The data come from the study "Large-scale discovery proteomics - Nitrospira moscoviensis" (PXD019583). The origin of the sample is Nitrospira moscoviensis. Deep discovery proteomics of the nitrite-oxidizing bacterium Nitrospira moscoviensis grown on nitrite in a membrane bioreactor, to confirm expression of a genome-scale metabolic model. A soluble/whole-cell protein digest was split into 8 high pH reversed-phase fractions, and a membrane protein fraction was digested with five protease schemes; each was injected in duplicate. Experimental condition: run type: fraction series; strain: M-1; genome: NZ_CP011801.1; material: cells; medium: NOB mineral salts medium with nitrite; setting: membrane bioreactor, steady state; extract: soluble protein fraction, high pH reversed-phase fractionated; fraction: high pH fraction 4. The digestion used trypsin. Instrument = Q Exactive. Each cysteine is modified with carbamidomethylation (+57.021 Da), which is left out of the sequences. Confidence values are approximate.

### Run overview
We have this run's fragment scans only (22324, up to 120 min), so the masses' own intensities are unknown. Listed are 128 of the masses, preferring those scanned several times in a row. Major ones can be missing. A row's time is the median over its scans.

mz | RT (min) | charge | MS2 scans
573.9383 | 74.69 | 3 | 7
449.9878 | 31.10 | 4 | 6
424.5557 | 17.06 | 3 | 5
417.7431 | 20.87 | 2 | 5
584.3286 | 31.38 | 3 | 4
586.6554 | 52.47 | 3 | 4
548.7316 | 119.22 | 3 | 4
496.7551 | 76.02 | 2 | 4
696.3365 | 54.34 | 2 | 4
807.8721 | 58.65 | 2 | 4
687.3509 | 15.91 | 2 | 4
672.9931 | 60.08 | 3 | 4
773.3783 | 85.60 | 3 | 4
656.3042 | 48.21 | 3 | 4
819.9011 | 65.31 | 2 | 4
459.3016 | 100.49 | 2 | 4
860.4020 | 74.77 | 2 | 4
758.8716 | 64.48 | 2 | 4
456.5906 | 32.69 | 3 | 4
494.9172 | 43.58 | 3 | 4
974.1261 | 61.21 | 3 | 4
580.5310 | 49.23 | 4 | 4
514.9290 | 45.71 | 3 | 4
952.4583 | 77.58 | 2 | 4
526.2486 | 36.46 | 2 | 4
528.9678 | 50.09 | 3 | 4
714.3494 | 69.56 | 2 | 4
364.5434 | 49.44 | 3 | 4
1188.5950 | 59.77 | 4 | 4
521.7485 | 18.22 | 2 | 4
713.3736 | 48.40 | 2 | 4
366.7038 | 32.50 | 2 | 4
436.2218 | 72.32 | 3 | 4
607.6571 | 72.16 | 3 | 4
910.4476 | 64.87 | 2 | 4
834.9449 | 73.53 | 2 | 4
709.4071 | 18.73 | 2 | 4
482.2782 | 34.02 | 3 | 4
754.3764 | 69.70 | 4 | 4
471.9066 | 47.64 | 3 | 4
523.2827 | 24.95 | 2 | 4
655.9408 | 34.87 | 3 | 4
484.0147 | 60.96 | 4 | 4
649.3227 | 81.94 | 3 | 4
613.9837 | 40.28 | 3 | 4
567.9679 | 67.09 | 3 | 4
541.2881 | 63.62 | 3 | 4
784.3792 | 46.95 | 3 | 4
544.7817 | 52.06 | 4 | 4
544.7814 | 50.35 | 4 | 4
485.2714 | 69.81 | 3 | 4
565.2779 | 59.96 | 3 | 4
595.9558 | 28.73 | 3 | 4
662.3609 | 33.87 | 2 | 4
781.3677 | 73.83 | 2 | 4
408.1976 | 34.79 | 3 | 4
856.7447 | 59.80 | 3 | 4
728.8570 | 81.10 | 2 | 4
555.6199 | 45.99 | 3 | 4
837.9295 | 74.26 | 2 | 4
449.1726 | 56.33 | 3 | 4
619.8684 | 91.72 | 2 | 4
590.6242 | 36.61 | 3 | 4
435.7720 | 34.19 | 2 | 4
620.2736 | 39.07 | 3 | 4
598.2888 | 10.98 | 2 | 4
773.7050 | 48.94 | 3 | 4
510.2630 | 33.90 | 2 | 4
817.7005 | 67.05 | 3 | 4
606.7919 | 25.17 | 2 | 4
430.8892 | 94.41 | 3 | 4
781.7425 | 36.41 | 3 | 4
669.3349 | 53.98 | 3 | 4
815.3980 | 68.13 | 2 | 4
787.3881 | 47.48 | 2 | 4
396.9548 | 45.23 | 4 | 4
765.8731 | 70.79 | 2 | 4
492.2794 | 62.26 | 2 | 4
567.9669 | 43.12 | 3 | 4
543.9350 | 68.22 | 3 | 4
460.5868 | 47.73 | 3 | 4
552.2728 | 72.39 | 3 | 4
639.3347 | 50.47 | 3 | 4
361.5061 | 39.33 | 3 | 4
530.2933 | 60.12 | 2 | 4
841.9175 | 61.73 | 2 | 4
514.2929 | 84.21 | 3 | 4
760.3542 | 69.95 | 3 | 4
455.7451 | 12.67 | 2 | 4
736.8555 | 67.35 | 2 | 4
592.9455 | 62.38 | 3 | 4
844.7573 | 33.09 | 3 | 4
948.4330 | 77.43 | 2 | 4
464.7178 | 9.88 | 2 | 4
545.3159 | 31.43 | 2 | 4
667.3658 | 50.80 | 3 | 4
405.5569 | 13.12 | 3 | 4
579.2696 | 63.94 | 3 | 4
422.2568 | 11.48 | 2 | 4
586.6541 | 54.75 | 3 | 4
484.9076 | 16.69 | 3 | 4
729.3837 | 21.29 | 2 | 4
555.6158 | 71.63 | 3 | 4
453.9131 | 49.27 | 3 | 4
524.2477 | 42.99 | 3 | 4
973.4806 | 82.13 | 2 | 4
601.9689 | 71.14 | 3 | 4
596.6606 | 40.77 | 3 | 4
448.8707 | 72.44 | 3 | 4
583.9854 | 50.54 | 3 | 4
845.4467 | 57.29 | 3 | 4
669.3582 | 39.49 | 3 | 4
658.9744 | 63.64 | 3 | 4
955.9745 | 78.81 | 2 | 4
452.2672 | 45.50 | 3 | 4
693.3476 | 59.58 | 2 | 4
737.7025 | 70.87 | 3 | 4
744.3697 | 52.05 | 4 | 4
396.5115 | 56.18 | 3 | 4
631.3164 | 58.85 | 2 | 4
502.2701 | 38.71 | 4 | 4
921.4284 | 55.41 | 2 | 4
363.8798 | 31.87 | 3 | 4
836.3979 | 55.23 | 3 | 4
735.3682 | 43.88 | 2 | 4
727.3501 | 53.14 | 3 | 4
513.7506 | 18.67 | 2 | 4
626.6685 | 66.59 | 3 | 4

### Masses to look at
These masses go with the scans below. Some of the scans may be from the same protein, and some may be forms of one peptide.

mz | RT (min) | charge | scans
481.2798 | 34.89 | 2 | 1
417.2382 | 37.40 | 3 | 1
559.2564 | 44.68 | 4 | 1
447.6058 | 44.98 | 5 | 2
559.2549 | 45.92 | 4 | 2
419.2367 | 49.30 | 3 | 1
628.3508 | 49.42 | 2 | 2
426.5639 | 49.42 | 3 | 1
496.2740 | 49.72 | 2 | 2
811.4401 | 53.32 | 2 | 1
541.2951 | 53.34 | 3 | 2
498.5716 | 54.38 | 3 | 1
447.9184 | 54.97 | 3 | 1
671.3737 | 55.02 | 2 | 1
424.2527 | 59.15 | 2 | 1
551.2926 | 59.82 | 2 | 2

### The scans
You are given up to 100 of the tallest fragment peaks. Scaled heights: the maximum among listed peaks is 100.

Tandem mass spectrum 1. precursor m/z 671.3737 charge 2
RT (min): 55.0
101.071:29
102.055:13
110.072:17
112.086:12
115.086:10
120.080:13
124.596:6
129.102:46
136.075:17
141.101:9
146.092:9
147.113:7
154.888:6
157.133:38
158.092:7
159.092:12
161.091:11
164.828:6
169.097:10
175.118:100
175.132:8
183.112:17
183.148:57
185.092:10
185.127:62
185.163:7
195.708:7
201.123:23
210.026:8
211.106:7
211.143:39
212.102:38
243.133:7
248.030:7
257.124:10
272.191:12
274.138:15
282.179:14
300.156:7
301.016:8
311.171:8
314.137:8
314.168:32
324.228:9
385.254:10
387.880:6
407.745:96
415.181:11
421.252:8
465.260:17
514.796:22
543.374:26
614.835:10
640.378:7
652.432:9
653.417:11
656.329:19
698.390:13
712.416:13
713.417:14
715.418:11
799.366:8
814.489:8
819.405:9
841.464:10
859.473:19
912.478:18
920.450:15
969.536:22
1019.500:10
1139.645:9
Assignment: LAEVDVGDVLRR
Conf.: 99%
Protein: Pyrophosphate--fructose 6-phosphate 1-phosphotransferase (pfp, A0A0K2GGX4)
Ion assignments: 102.055: imm E | 112.086: imm R-NH3 | 157.133: a2 | 158.092: y1-NH3 | 175.118: y1 | 185.127: b2 | 300.156: int. AEV | 314.168: b3 | 407.745: y7(2+) | 415.181: int. AEVD | 465.260: y8(2+) | 514.796: y9(2+) | 543.374: y4 | 614.835: y11(2+) | 640.378: y5-H2O | 698.390: y6-NH3 | 715.418: y6 | 814.489: y7 | 912.478: y8-NH3

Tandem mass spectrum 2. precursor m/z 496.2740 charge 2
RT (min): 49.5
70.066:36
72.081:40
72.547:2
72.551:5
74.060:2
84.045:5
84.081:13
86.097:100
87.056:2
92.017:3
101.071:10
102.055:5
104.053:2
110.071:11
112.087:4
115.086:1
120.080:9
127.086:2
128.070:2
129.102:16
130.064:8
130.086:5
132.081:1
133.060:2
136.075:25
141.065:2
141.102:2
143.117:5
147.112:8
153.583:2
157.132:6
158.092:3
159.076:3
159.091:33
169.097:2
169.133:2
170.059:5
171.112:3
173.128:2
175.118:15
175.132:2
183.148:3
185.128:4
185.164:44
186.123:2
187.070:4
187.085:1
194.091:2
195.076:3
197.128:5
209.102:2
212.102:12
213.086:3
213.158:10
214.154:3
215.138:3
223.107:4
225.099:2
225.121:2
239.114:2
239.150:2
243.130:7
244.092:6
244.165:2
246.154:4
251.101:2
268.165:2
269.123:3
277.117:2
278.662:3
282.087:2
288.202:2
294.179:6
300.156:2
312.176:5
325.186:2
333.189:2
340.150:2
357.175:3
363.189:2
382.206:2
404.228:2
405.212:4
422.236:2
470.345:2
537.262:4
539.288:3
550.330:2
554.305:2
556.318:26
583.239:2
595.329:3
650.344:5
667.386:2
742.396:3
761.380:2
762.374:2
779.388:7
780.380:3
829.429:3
Assignment: VIEIDQFK
Conf.: 99%
Protein: D-3-phosphoglycerate dehydrogenase (serA, A0A0K2GHQ9)
Ion assignments: 72.081: imm V | 84.045: imm E-H2O | 84.081: imm K-NH3 | 86.097: imm L/I | 101.071: imm Q | 102.055: imm E | 120.080: imm F | 129.102: y1-H2O | 130.086: y1-NH3 | 147.112: y1 | 185.164: a2 | 213.158: b2 | 294.179: y2 | 357.175: int. IDQ | 404.228: y3-H2O | 405.212: y3-NH3 | 422.236: y3 | 537.262: y4 | 650.344: y5 | 761.380: y6-H2O | 779.388: y6

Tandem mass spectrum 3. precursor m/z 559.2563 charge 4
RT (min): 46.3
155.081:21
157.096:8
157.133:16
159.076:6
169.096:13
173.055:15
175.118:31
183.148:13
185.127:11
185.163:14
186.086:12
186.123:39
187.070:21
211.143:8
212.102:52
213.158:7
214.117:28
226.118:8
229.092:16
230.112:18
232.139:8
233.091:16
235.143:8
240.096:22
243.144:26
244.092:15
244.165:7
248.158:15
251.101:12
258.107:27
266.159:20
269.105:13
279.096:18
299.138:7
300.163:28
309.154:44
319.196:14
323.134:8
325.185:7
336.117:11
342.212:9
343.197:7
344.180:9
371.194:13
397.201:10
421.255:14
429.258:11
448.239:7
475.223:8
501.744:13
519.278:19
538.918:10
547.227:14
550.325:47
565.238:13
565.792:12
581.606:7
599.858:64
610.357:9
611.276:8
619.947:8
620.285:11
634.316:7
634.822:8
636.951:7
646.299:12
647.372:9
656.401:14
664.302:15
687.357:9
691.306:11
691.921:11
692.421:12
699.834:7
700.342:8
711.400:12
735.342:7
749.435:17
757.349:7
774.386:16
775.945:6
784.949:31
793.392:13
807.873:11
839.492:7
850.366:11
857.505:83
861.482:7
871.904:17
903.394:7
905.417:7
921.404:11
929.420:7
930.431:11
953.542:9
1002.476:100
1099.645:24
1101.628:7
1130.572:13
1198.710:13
Assignment: GGVYDGATDMHKPMSHEFVR
Conf.: 99%
Protein: Putative NiFe hydrogenase large subunit (NITMOv2_1640, A0A088NAA0)
Ion assignments: 175.118: y1 | 186.123: a3 | 212.102: int. GAT-H2O | 214.117: b3 | 230.112: int. GAT | 244.092: int. DGA | 336.117: int. YDG | 344.180: y5(2+) | 397.201: int. MHK | 421.255: y3 | 501.744: y8(2+) | 538.918: y13(3+) | 565.792: y9(2+) | 581.606: y15(3+) | 619.947: y16(3+) | 620.285: y16(3+) iso1 | 634.316: y10(2+) | 634.822: y10(2+) iso1 | 687.357: y5 | 699.834: y11(2+) | 700.342: y11(2+) iso1 | 757.349: y12(2+) | 774.386: y6 | 807.873: y13(2+) | 871.904: y15(2+) | 905.417: y7 | 929.420: y16(2+) | 1002.476: y8 | 1130.572: y9

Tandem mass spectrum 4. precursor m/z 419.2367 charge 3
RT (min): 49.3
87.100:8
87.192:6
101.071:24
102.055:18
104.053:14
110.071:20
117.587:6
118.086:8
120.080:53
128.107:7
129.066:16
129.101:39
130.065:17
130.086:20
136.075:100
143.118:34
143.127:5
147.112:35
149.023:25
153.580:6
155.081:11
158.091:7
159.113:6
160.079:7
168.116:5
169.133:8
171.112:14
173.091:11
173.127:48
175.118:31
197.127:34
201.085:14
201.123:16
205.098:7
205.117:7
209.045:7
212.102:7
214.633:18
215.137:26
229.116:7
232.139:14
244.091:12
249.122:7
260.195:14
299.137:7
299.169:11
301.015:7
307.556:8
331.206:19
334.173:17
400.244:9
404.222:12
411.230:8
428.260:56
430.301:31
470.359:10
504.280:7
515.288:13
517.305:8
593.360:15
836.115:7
Assignment: AVQTLDISPVGR
Conf.: 99%
Protein: Putative NiFe hydrogenase large subunit (NITMOv2_1640, A0A088NAA0)
Ion assignments: 101.071: imm Q | 143.118: a2 | 158.091: y1-NH3 | 171.112: b2 | 175.118: y1 | 214.633: y4(2+) | 232.139: y2 | 299.169: b3 | 331.206: y3 | 411.230: y4-NH3 | 428.260: y4 | 515.288: y5

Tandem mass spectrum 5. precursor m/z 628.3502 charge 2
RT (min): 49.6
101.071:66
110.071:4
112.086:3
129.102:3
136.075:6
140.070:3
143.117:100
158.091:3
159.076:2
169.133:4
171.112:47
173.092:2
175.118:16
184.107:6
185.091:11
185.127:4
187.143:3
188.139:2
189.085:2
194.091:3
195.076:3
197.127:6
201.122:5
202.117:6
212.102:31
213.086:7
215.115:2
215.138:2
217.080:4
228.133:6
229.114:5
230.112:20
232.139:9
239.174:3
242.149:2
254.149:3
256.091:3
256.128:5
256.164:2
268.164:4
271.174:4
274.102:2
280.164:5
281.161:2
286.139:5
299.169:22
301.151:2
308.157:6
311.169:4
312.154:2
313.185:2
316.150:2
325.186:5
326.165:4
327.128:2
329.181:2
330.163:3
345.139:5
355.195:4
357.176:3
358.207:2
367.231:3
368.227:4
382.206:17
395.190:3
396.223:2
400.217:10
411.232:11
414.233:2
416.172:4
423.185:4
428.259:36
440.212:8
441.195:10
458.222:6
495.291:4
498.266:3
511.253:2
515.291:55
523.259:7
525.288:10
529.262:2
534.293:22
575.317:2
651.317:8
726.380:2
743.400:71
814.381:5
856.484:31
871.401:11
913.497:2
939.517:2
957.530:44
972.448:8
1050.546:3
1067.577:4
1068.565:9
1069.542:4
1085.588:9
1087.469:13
The same neutral mass as scan 4, in a different charge state and at about the same time. Shared peaks include scan 4's b2, b3, y1, y2, y4 and y5.
Assignment: AVQTLDISPVGR
Conf.: 99%
Protein: Putative NiFe hydrogenase large subunit (NITMOv2_1640, A0A088NAA0)
Ion assignments: 101.071: imm Q | 112.086: imm R-NH3 | 143.117: a2 | 158.091: y1-NH3 | 169.133: int. PV-CO | 171.112: b2 | 175.118: y1 | 185.091: int. SP | 187.143: int. TL-CO | 197.127: int. PV | 201.122: int. IS | 202.117: int. QT-CO | 212.102: int. QT-H2O | 215.115: y2-NH3 | 215.138: int. TL | 228.133: int. VQ | 230.112: int. QT | 232.139: y2 | 254.149: int. PVG | 271.174: a3 | 281.161: b3-H2O | 299.169: b3 | 311.169: int. VQT-H2O | 312.154: int. TLD-H2O | 316.150: int. DIS | 329.181: int. VQT | 330.163: int. TLD | 382.206: b4-H2O | 400.217: b4 | 411.232: y4-NH3 | 428.259: y4 | 458.222: int. QTLD | 495.291: b5-H2O | 498.266: y5-NH3 | 515.291: y5 | 534.293: y10-H2O(2+) | 726.380: y7-NH3 | 743.400: y7 | 856.484: y8 | 939.517: y9-H2O | 957.530: y9 | 1067.577: y10-H2O | 1068.565: y10-NH3 | 1085.588: y10

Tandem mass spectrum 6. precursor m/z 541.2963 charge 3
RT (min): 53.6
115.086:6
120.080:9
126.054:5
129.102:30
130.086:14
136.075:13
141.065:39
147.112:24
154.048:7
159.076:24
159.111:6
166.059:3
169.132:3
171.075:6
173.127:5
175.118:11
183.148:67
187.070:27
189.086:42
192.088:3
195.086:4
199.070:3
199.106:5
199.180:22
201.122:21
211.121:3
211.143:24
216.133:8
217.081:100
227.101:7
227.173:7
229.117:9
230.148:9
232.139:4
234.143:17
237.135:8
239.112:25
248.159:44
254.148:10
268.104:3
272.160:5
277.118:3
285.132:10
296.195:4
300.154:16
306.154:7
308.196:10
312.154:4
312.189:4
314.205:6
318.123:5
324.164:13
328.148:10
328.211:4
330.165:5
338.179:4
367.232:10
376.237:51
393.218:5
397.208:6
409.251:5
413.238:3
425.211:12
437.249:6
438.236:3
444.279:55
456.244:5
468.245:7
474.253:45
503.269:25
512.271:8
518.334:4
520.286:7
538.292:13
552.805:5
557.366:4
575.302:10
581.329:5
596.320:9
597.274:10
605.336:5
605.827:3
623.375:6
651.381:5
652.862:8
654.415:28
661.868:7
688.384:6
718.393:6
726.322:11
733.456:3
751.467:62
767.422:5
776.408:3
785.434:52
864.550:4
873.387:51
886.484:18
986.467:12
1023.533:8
Assignment: ADIISVHTPLTPETK
Conf.: 99%
Protein: D-3-phosphoglycerate dehydrogenase (serA, A0A0K2GHQ9)
Ion assignments: 129.102: y1-H2O | 130.086: y1-NH3 | 147.112: y1 | 159.076: a2 | 187.070: b2 | 229.117: y4-NH3(2+) | 230.148: y2-H2O | 248.159: y2 | 272.160: a3 | 296.195: int. IIS-H2O | 300.154: b3 | 306.154: int. SVH-H2O | 312.189: int. TPL | 314.205: int. IIS | 324.164: int. SVH | 328.148: int. TPE | 338.179: int. VHT | 393.218: y7(2+) | 413.238: b4 | 425.211: int. SVHT | 437.249: int. ISVH | 456.244: y4-H2O | 474.253: y4 | 503.269: y9-H2O(2+) | 512.271: y9(2+) | 552.805: y10-H2O(2+) | 575.302: y5 | 581.329: b6-H2O | 596.320: y11-H2O(2+) | 652.862: y12-H2O(2+) | 661.868: y12(2+) | 688.384: y6 | 718.393: b7-H2O | 767.422: y7-H2O | 785.434: y7 | 886.484: y8 | 1023.533: y9

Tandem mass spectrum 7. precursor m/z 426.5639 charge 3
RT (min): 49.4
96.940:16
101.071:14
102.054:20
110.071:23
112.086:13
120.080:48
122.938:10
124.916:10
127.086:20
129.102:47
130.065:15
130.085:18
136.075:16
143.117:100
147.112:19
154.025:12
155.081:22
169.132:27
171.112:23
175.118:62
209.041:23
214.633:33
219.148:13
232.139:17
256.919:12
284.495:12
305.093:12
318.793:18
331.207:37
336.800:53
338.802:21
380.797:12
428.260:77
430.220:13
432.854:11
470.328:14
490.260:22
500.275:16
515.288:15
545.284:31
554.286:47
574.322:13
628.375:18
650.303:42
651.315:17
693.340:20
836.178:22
Compared with scan 4, this peptide measures about 21.98 Da heavier. Shared peaks include scan 4's b2, y1, y2, y3, y4, y4(2+) and y5.
Assignment: AVQTLDISPVGR plus a sodium ion in place of a proton (+21.982 Da), site not determined
Conf.: 90%
Protein: Putative NiFe hydrogenase large subunit (NITMOv2_1640, A0A088NAA0)
Ion assignments: 101.071: imm Q | 112.086: imm R-NH3 | 143.117: a2 | 171.112: b2 | 175.118: y1 | 214.633: y4(2+) | 232.139: y2 | 331.207: y3 | 428.260: y4 | 490.260: y9(2+) | 515.288: y5 | 545.284: y10-H2O(2+) | 554.286: y10(2+) | 628.375: y6 | 650.303: b6

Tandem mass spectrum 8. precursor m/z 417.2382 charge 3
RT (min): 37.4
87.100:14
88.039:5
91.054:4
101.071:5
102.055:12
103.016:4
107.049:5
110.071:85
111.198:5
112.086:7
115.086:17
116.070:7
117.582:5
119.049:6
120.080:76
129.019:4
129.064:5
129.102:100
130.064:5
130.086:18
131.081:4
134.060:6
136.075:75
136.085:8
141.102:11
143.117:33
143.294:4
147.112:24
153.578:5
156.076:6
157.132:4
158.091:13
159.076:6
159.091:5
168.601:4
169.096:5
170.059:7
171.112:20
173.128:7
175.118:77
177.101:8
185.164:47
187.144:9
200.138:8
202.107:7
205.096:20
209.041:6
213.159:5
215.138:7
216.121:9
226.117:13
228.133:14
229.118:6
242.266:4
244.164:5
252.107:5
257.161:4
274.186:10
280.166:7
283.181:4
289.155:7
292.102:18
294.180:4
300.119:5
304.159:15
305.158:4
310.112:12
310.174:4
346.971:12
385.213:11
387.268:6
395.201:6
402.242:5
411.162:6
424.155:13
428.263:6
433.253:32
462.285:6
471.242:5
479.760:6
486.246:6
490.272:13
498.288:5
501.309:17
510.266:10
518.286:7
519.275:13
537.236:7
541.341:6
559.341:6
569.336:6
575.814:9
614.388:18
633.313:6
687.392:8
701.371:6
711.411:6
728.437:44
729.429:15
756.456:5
Assignment: VLGDHNINIVR
Conf.: 99%
Protein: D-3-phosphoglycerate dehydrogenase (serA, A0A0K2GHQ9)
Ion assignments: 88.039: imm D | 110.071: imm H | 112.086: imm R-NH3 | 158.091: y1-NH3 | 175.118: y1 | 185.164: a2 | 213.159: b2 | 257.161: y2-NH3 | 274.186: y2 | 310.112: int. GDH | 385.213: b4 | 387.268: y3 | 424.155: int. GDHN | 433.253: y7(2+) | 479.760: b9-H2O(2+) | 501.309: y4 | 510.266: y9-H2O(2+) | 519.275: y9(2+) | 575.814: y10(2+) | 614.388: y5 | 711.411: y6-NH3 | 728.437: y6

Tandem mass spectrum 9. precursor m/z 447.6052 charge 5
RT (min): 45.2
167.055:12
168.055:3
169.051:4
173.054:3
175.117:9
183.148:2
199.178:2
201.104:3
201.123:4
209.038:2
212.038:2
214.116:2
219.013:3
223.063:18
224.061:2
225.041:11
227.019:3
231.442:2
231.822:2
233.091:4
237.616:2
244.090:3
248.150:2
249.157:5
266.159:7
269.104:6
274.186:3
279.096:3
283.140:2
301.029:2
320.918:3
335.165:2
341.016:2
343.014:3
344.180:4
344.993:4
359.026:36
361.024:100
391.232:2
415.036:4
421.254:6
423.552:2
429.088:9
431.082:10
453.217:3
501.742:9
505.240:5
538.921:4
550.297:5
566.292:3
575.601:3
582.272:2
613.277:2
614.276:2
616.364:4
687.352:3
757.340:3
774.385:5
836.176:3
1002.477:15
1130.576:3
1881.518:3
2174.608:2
The same neutral mass as scan 3, in a different charge state. Shared peaks include that scan's y3, y5, y5(2+), y6, y8, y8(2+), y9 and y13(3+).
Assignment: GGVYDGATDMHKPMSHEFVR
Conf.: 99%
Protein: Putative NiFe hydrogenase large subunit (NITMOv2_1640, A0A088NAA0)
Ion assignments: 175.117: y1 | 214.116: b3 | 274.186: y2 | 344.180: y5(2+) | 421.254: y3 | 453.217: y7(2+) | 501.742: y8(2+) | 505.240: y12(3+) | 538.921: y13(3+) | 550.297: y4 | 687.352: y5 | 774.385: y6 | 1002.477: y8 | 1130.576: y9

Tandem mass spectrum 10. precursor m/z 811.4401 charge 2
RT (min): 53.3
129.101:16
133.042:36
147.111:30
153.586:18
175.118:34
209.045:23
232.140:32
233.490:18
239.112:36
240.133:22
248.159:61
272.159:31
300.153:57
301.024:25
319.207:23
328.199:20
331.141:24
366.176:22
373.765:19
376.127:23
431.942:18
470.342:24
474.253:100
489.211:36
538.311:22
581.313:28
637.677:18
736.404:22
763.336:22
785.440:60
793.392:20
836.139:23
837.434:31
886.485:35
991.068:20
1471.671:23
Same neutral mass as scan 6, at another charge and at about the same time. Shared peaks include scan 6's b3, y1, y2, y4, y7 and y8.
Assignment: ADIISVHTPLTPETK
Conf.: 90%
Protein: D-3-phosphoglycerate dehydrogenase (serA, A0A0K2GHQ9)
Ion assignments: 129.101: y1-H2O | 147.111: y1 | 248.159: y2 | 272.159: a3 | 300.153: b3 | 474.253: y4 | 736.404: b7 | 785.440: y7 | 837.434: b8 | 886.485: y8

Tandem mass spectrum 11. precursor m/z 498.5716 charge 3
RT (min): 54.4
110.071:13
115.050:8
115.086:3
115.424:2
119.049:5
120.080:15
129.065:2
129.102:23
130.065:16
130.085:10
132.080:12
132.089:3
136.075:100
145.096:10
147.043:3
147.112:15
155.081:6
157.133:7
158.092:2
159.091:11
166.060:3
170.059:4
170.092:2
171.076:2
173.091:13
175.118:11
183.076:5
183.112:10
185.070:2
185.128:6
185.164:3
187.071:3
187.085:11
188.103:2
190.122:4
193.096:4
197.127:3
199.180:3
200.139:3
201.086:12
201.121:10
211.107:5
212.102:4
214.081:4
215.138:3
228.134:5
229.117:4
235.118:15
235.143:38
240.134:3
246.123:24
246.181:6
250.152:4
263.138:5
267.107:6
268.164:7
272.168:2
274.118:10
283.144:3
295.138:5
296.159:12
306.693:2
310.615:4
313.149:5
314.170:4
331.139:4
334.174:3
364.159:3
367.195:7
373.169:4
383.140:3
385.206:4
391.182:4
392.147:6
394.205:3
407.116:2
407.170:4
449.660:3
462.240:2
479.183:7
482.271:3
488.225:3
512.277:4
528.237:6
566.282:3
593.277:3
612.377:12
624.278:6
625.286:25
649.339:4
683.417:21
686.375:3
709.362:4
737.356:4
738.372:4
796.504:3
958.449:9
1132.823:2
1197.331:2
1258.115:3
Assignment: YVSWGYLPHEDK
Conf.: 99%
Protein: Putative NiFe hydrogenase large subunit (NITMOv2_1640, A0A088NAA0)
Ion assignments: 110.071: imm H | 129.102: y1-H2O | 130.085: y1-NH3 | 136.075: imm Y | 147.112: y1 | 159.091: imm W | 187.085: y3-H2O(2+) | 235.143: a2 | 263.138: b2 | 313.149: y5(2+) | 331.139: int. SWG | 334.174: int. GYL | 364.159: int. PHE | 373.169: y3-H2O | 391.182: y3 | 407.170: int. WGY | 479.183: int. PHED | 528.237: y4 | 593.277: b5 | 625.286: y5 | 738.372: y6 | 958.449: y8
Probable co-eluting peptide: EAIALPNIR, charge 2, m/z 498.79; its peaks: 175.118: y1 | 201.086: b2 | 314.170: b3 | 385.206: b4 | 612.377: y5 | 683.417: y6

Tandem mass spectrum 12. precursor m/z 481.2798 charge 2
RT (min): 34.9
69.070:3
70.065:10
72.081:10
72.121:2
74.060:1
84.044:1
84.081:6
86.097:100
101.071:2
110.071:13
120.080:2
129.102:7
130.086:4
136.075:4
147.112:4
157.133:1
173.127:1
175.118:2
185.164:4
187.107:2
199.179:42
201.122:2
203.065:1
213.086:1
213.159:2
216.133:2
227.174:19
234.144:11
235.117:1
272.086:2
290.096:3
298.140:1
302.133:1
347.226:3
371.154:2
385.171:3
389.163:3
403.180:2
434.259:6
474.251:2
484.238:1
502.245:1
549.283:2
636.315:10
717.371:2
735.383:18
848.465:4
Assignment: ILVSDSLSK
Conf.: 99%
Protein: D-3-phosphoglycerate dehydrogenase (serA, A0A0K2GHQ9)
Ion assignments: 72.081: imm V | 84.081: imm K-NH3 | 86.097: imm L/I | 129.102: y1-H2O | 130.086: y1-NH3 | 147.112: y1 | 173.127: int. SL-CO | 185.164: int. LV-CO | 187.107: int. VS | 199.179: a2 | 201.122: int. SL | 203.065: int. SD | 213.159: int. LV | 216.133: y2-H2O | 227.174: b2 | 234.144: y2 | 272.086: int. SDS-H2O | 290.096: int. SDS | 302.133: int. VSD | 347.226: y3 | 389.163: int. VSDS | 403.180: int. SDSL | 434.259: y4 | 549.283: y5 | 636.315: y6 | 717.371: y7-H2O | 735.383: y7 | 848.465: y8

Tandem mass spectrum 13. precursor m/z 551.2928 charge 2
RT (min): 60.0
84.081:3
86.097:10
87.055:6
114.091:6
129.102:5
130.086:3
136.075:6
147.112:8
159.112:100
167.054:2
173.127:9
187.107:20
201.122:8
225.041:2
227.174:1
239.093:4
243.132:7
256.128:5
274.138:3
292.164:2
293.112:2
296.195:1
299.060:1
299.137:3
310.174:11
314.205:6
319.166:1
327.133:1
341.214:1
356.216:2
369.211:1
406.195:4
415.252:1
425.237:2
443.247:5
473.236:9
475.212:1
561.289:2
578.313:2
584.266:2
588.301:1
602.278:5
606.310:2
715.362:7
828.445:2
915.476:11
Assignment: SVSLLEYYK
Conf.: 99%
Protein: Putative NiFe hydrogenase large subunit (NITMOv2_1640, A0A088NAA0)
Ion assignments: 84.081: imm K-NH3 | 86.097: imm L/I | 129.102: y1-H2O | 130.086: y1-NH3 | 136.075: imm Y | 147.112: y1 | 159.112: a2 | 173.127: int. SL-CO | 187.107: b2 | 201.122: int. SL | 227.174: int. LL | 243.132: int. LE | 256.128: b3-H2O | 274.138: b3 | 292.164: y2-H2O | 293.112: int. EY | 296.195: int. SLL-H2O | 299.137: int. YY-CO | 310.174: y2 | 314.205: int. SLL | 327.133: int. YY | 356.216: int. LLE | 369.211: b4-H2O | 406.195: int. LEY | 443.247: int. SLLE | 473.236: y3 | 584.266: y4-H2O | 602.278: y4 | 715.362: y5 | 828.445: y6 | 915.476: y7

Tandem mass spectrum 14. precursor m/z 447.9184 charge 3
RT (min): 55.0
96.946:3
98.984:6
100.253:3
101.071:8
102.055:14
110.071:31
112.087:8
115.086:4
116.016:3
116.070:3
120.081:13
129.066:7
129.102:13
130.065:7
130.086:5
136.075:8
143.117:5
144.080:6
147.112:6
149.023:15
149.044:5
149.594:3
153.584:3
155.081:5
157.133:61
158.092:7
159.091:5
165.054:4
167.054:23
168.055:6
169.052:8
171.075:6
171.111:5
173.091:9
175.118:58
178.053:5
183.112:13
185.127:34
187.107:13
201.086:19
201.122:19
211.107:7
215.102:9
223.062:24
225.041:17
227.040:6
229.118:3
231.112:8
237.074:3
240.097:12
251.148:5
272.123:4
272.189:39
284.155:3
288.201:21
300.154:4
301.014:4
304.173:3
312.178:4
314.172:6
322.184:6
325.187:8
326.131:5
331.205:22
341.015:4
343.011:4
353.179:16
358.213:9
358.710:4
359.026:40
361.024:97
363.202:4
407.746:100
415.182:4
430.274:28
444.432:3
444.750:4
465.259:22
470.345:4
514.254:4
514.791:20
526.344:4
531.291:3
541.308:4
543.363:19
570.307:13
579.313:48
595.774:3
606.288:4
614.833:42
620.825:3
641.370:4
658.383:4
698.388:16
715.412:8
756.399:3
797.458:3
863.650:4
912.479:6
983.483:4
Same neutral mass as scan 1, in a different charge state and at about the same time. Recurring here: scan 1's b3, y1, y4, y6, y7(2+), y8(2+), y9(2+) and y11(2+).
Assignment: LAEVDVGDVLRR
Conf.: 99%
Protein: Pyrophosphate--fructose 6-phosphate 1-phosphotransferase (pfp, A0A0K2GGX4)
Ion assignments: 102.055: imm E | 112.087: imm R-NH3 | 157.133: a2 | 158.092: y1-NH3 | 173.091: int. AE-CO | 175.118: y1 | 185.127: b2 | 187.107: int. VD-CO | 201.086: int. AE | 201.122: int. EV-CO | 211.107: int. EV-H2O | 215.102: int. VD | 229.118: int. EV | 272.123: int. DVG | 272.189: y4(2+) | 300.154: int. AEV | 314.172: b3 | 358.213: y6(2+) | 407.746: y7(2+) | 415.182: int. AEVD | 465.259: y8(2+) | 514.791: y9(2+) | 526.344: y4-NH3 | 543.363: y4 | 570.307: y10-H2O(2+) | 579.313: y10(2+) | 614.833: y11(2+) | 641.370: y5-NH3 | 698.388: y6-NH3 | 715.412: y6 | 797.458: y7-NH3 | 912.479: y8-NH3

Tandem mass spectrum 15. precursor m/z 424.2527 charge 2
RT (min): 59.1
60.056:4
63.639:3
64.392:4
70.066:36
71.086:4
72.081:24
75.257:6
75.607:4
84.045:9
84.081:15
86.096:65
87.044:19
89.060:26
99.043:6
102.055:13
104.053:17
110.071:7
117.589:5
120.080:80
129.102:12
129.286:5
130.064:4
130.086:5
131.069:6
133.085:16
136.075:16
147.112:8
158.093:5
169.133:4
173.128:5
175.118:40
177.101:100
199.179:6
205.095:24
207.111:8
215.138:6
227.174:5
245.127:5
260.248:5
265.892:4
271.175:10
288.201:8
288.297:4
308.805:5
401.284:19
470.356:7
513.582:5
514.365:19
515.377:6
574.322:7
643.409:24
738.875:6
Assignment: GFEIILR
Conf.: 99%
Protein: Putative NiFe hydrogenase large subunit (NITMOv2_1640, A0A088NAA0)
Ion assignments: 84.045: imm E-H2O | 86.096: imm L/I | 102.055: imm E | 120.080: imm F | 158.093: y1-NH3 | 175.118: y1 | 177.101: a2 | 199.179: int. II-CO | 205.095: b2 | 227.174: int. II | 271.175: y2-NH3 | 288.201: y2 | 401.284: y3 | 514.365: y4 | 643.409: y5

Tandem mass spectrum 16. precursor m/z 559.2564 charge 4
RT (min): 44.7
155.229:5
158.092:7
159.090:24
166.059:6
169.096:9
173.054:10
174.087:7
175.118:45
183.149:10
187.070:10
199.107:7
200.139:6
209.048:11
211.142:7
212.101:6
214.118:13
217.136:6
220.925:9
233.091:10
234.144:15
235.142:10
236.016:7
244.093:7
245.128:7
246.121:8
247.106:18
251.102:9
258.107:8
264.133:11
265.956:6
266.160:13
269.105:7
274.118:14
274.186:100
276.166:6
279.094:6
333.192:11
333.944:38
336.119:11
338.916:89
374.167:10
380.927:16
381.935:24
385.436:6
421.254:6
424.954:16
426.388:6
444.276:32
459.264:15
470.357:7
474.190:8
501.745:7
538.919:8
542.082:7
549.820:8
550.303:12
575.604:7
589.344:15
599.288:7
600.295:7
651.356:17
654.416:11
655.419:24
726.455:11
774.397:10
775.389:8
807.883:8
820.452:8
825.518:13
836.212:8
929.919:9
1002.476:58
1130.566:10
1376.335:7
The same precursor as scan 3, but 2 min earlier. Shared peaks include scan 3's y1, y3, y6, y8, y8(2+), y9, y13(2+) and y13(3+).
Assignment: GGVYDGATDMHKPMSHEFVR
Conf.: 90%
Protein: Putative NiFe hydrogenase large subunit (NITMOv2_1640, A0A088NAA0)
Ion assignments: 158.092: y1-NH3 | 175.118: y1 | 214.118: b3 | 244.093: int. DGA | 274.186: y2 | 336.119: int. YDG | 421.254: y3 | 474.190: b5-H2O | 501.745: y8(2+) | 538.919: y13(3+) | 550.303: y4 | 774.397: y6 | 807.883: y13(2+) | 1002.476: y8 | 1130.566: y9

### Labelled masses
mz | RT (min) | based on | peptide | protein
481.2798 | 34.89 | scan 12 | ILVSDSLSK | serA
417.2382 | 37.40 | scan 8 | VLGDHNINIVR | serA
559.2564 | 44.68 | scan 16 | GGVYDGATDMHKPMSHEFVR | Putative NiFe hydrogenase large subunit (A0A088NAA0)
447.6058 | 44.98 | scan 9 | GGVYDGATDMHKPMSHEFVR | Putative NiFe hydrogenase large subunit (A0A088NAA0)
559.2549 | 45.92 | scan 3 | GGVYDGATDMHKPMSHEFVR | Putative NiFe hydrogenase large subunit (A0A088NAA0)
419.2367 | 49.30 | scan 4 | AVQTLDISPVGR | Putative NiFe hydrogenase large subunit (A0A088NAA0)
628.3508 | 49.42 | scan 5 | AVQTLDISPVGR | Putative NiFe hydrogenase large subunit (A0A088NAA0)
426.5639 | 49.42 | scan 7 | AVQTLDISPVGR and a sodium ion in place of a proton (+21.982 Da), position not fixed by the fragments | Putative NiFe hydrogenase large subunit (A0A088NAA0)
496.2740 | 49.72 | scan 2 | VIEIDQFK | serA
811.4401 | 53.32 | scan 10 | ADIISVHTPLTPETK | serA
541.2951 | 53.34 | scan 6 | ADIISVHTPLTPETK | serA
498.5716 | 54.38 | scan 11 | YVSWGYLPHEDK | Putative NiFe hydrogenase large subunit (A0A088NAA0)
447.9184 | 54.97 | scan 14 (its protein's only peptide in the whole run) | LAEVDVGDVLRR | pfp (rests on one peptide)
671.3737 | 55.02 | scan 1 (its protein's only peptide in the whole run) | LAEVDVGDVLRR | pfp (rests on one peptide)
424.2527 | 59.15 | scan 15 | GFEIILR | Putative NiFe hydrogenase large subunit (A0A088NAA0)
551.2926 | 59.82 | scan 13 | SVSLLEYYK | Putative NiFe hydrogenase large subunit (A0A088NAA0)

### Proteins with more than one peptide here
- Scans 2, 6, 8, 10 and 12: 4 peptides of D-3-phosphoglycerate dehydrogenase (serA, A0A0K2GHQ9). These scans cover residues 7-15, 198-212, 442-449 and 476-486 of its 531 residues.
- Scans 3, 4, 5, 7, 9, 11, 13, 15 and 16: 5 peptides of Putative NiFe hydrogenase large subunit (NITMOv2_1640, A0A088NAA0). These scans cover residues 2-13, 41-47, 187-195, 257-268 and 285-304 of its 531 residues.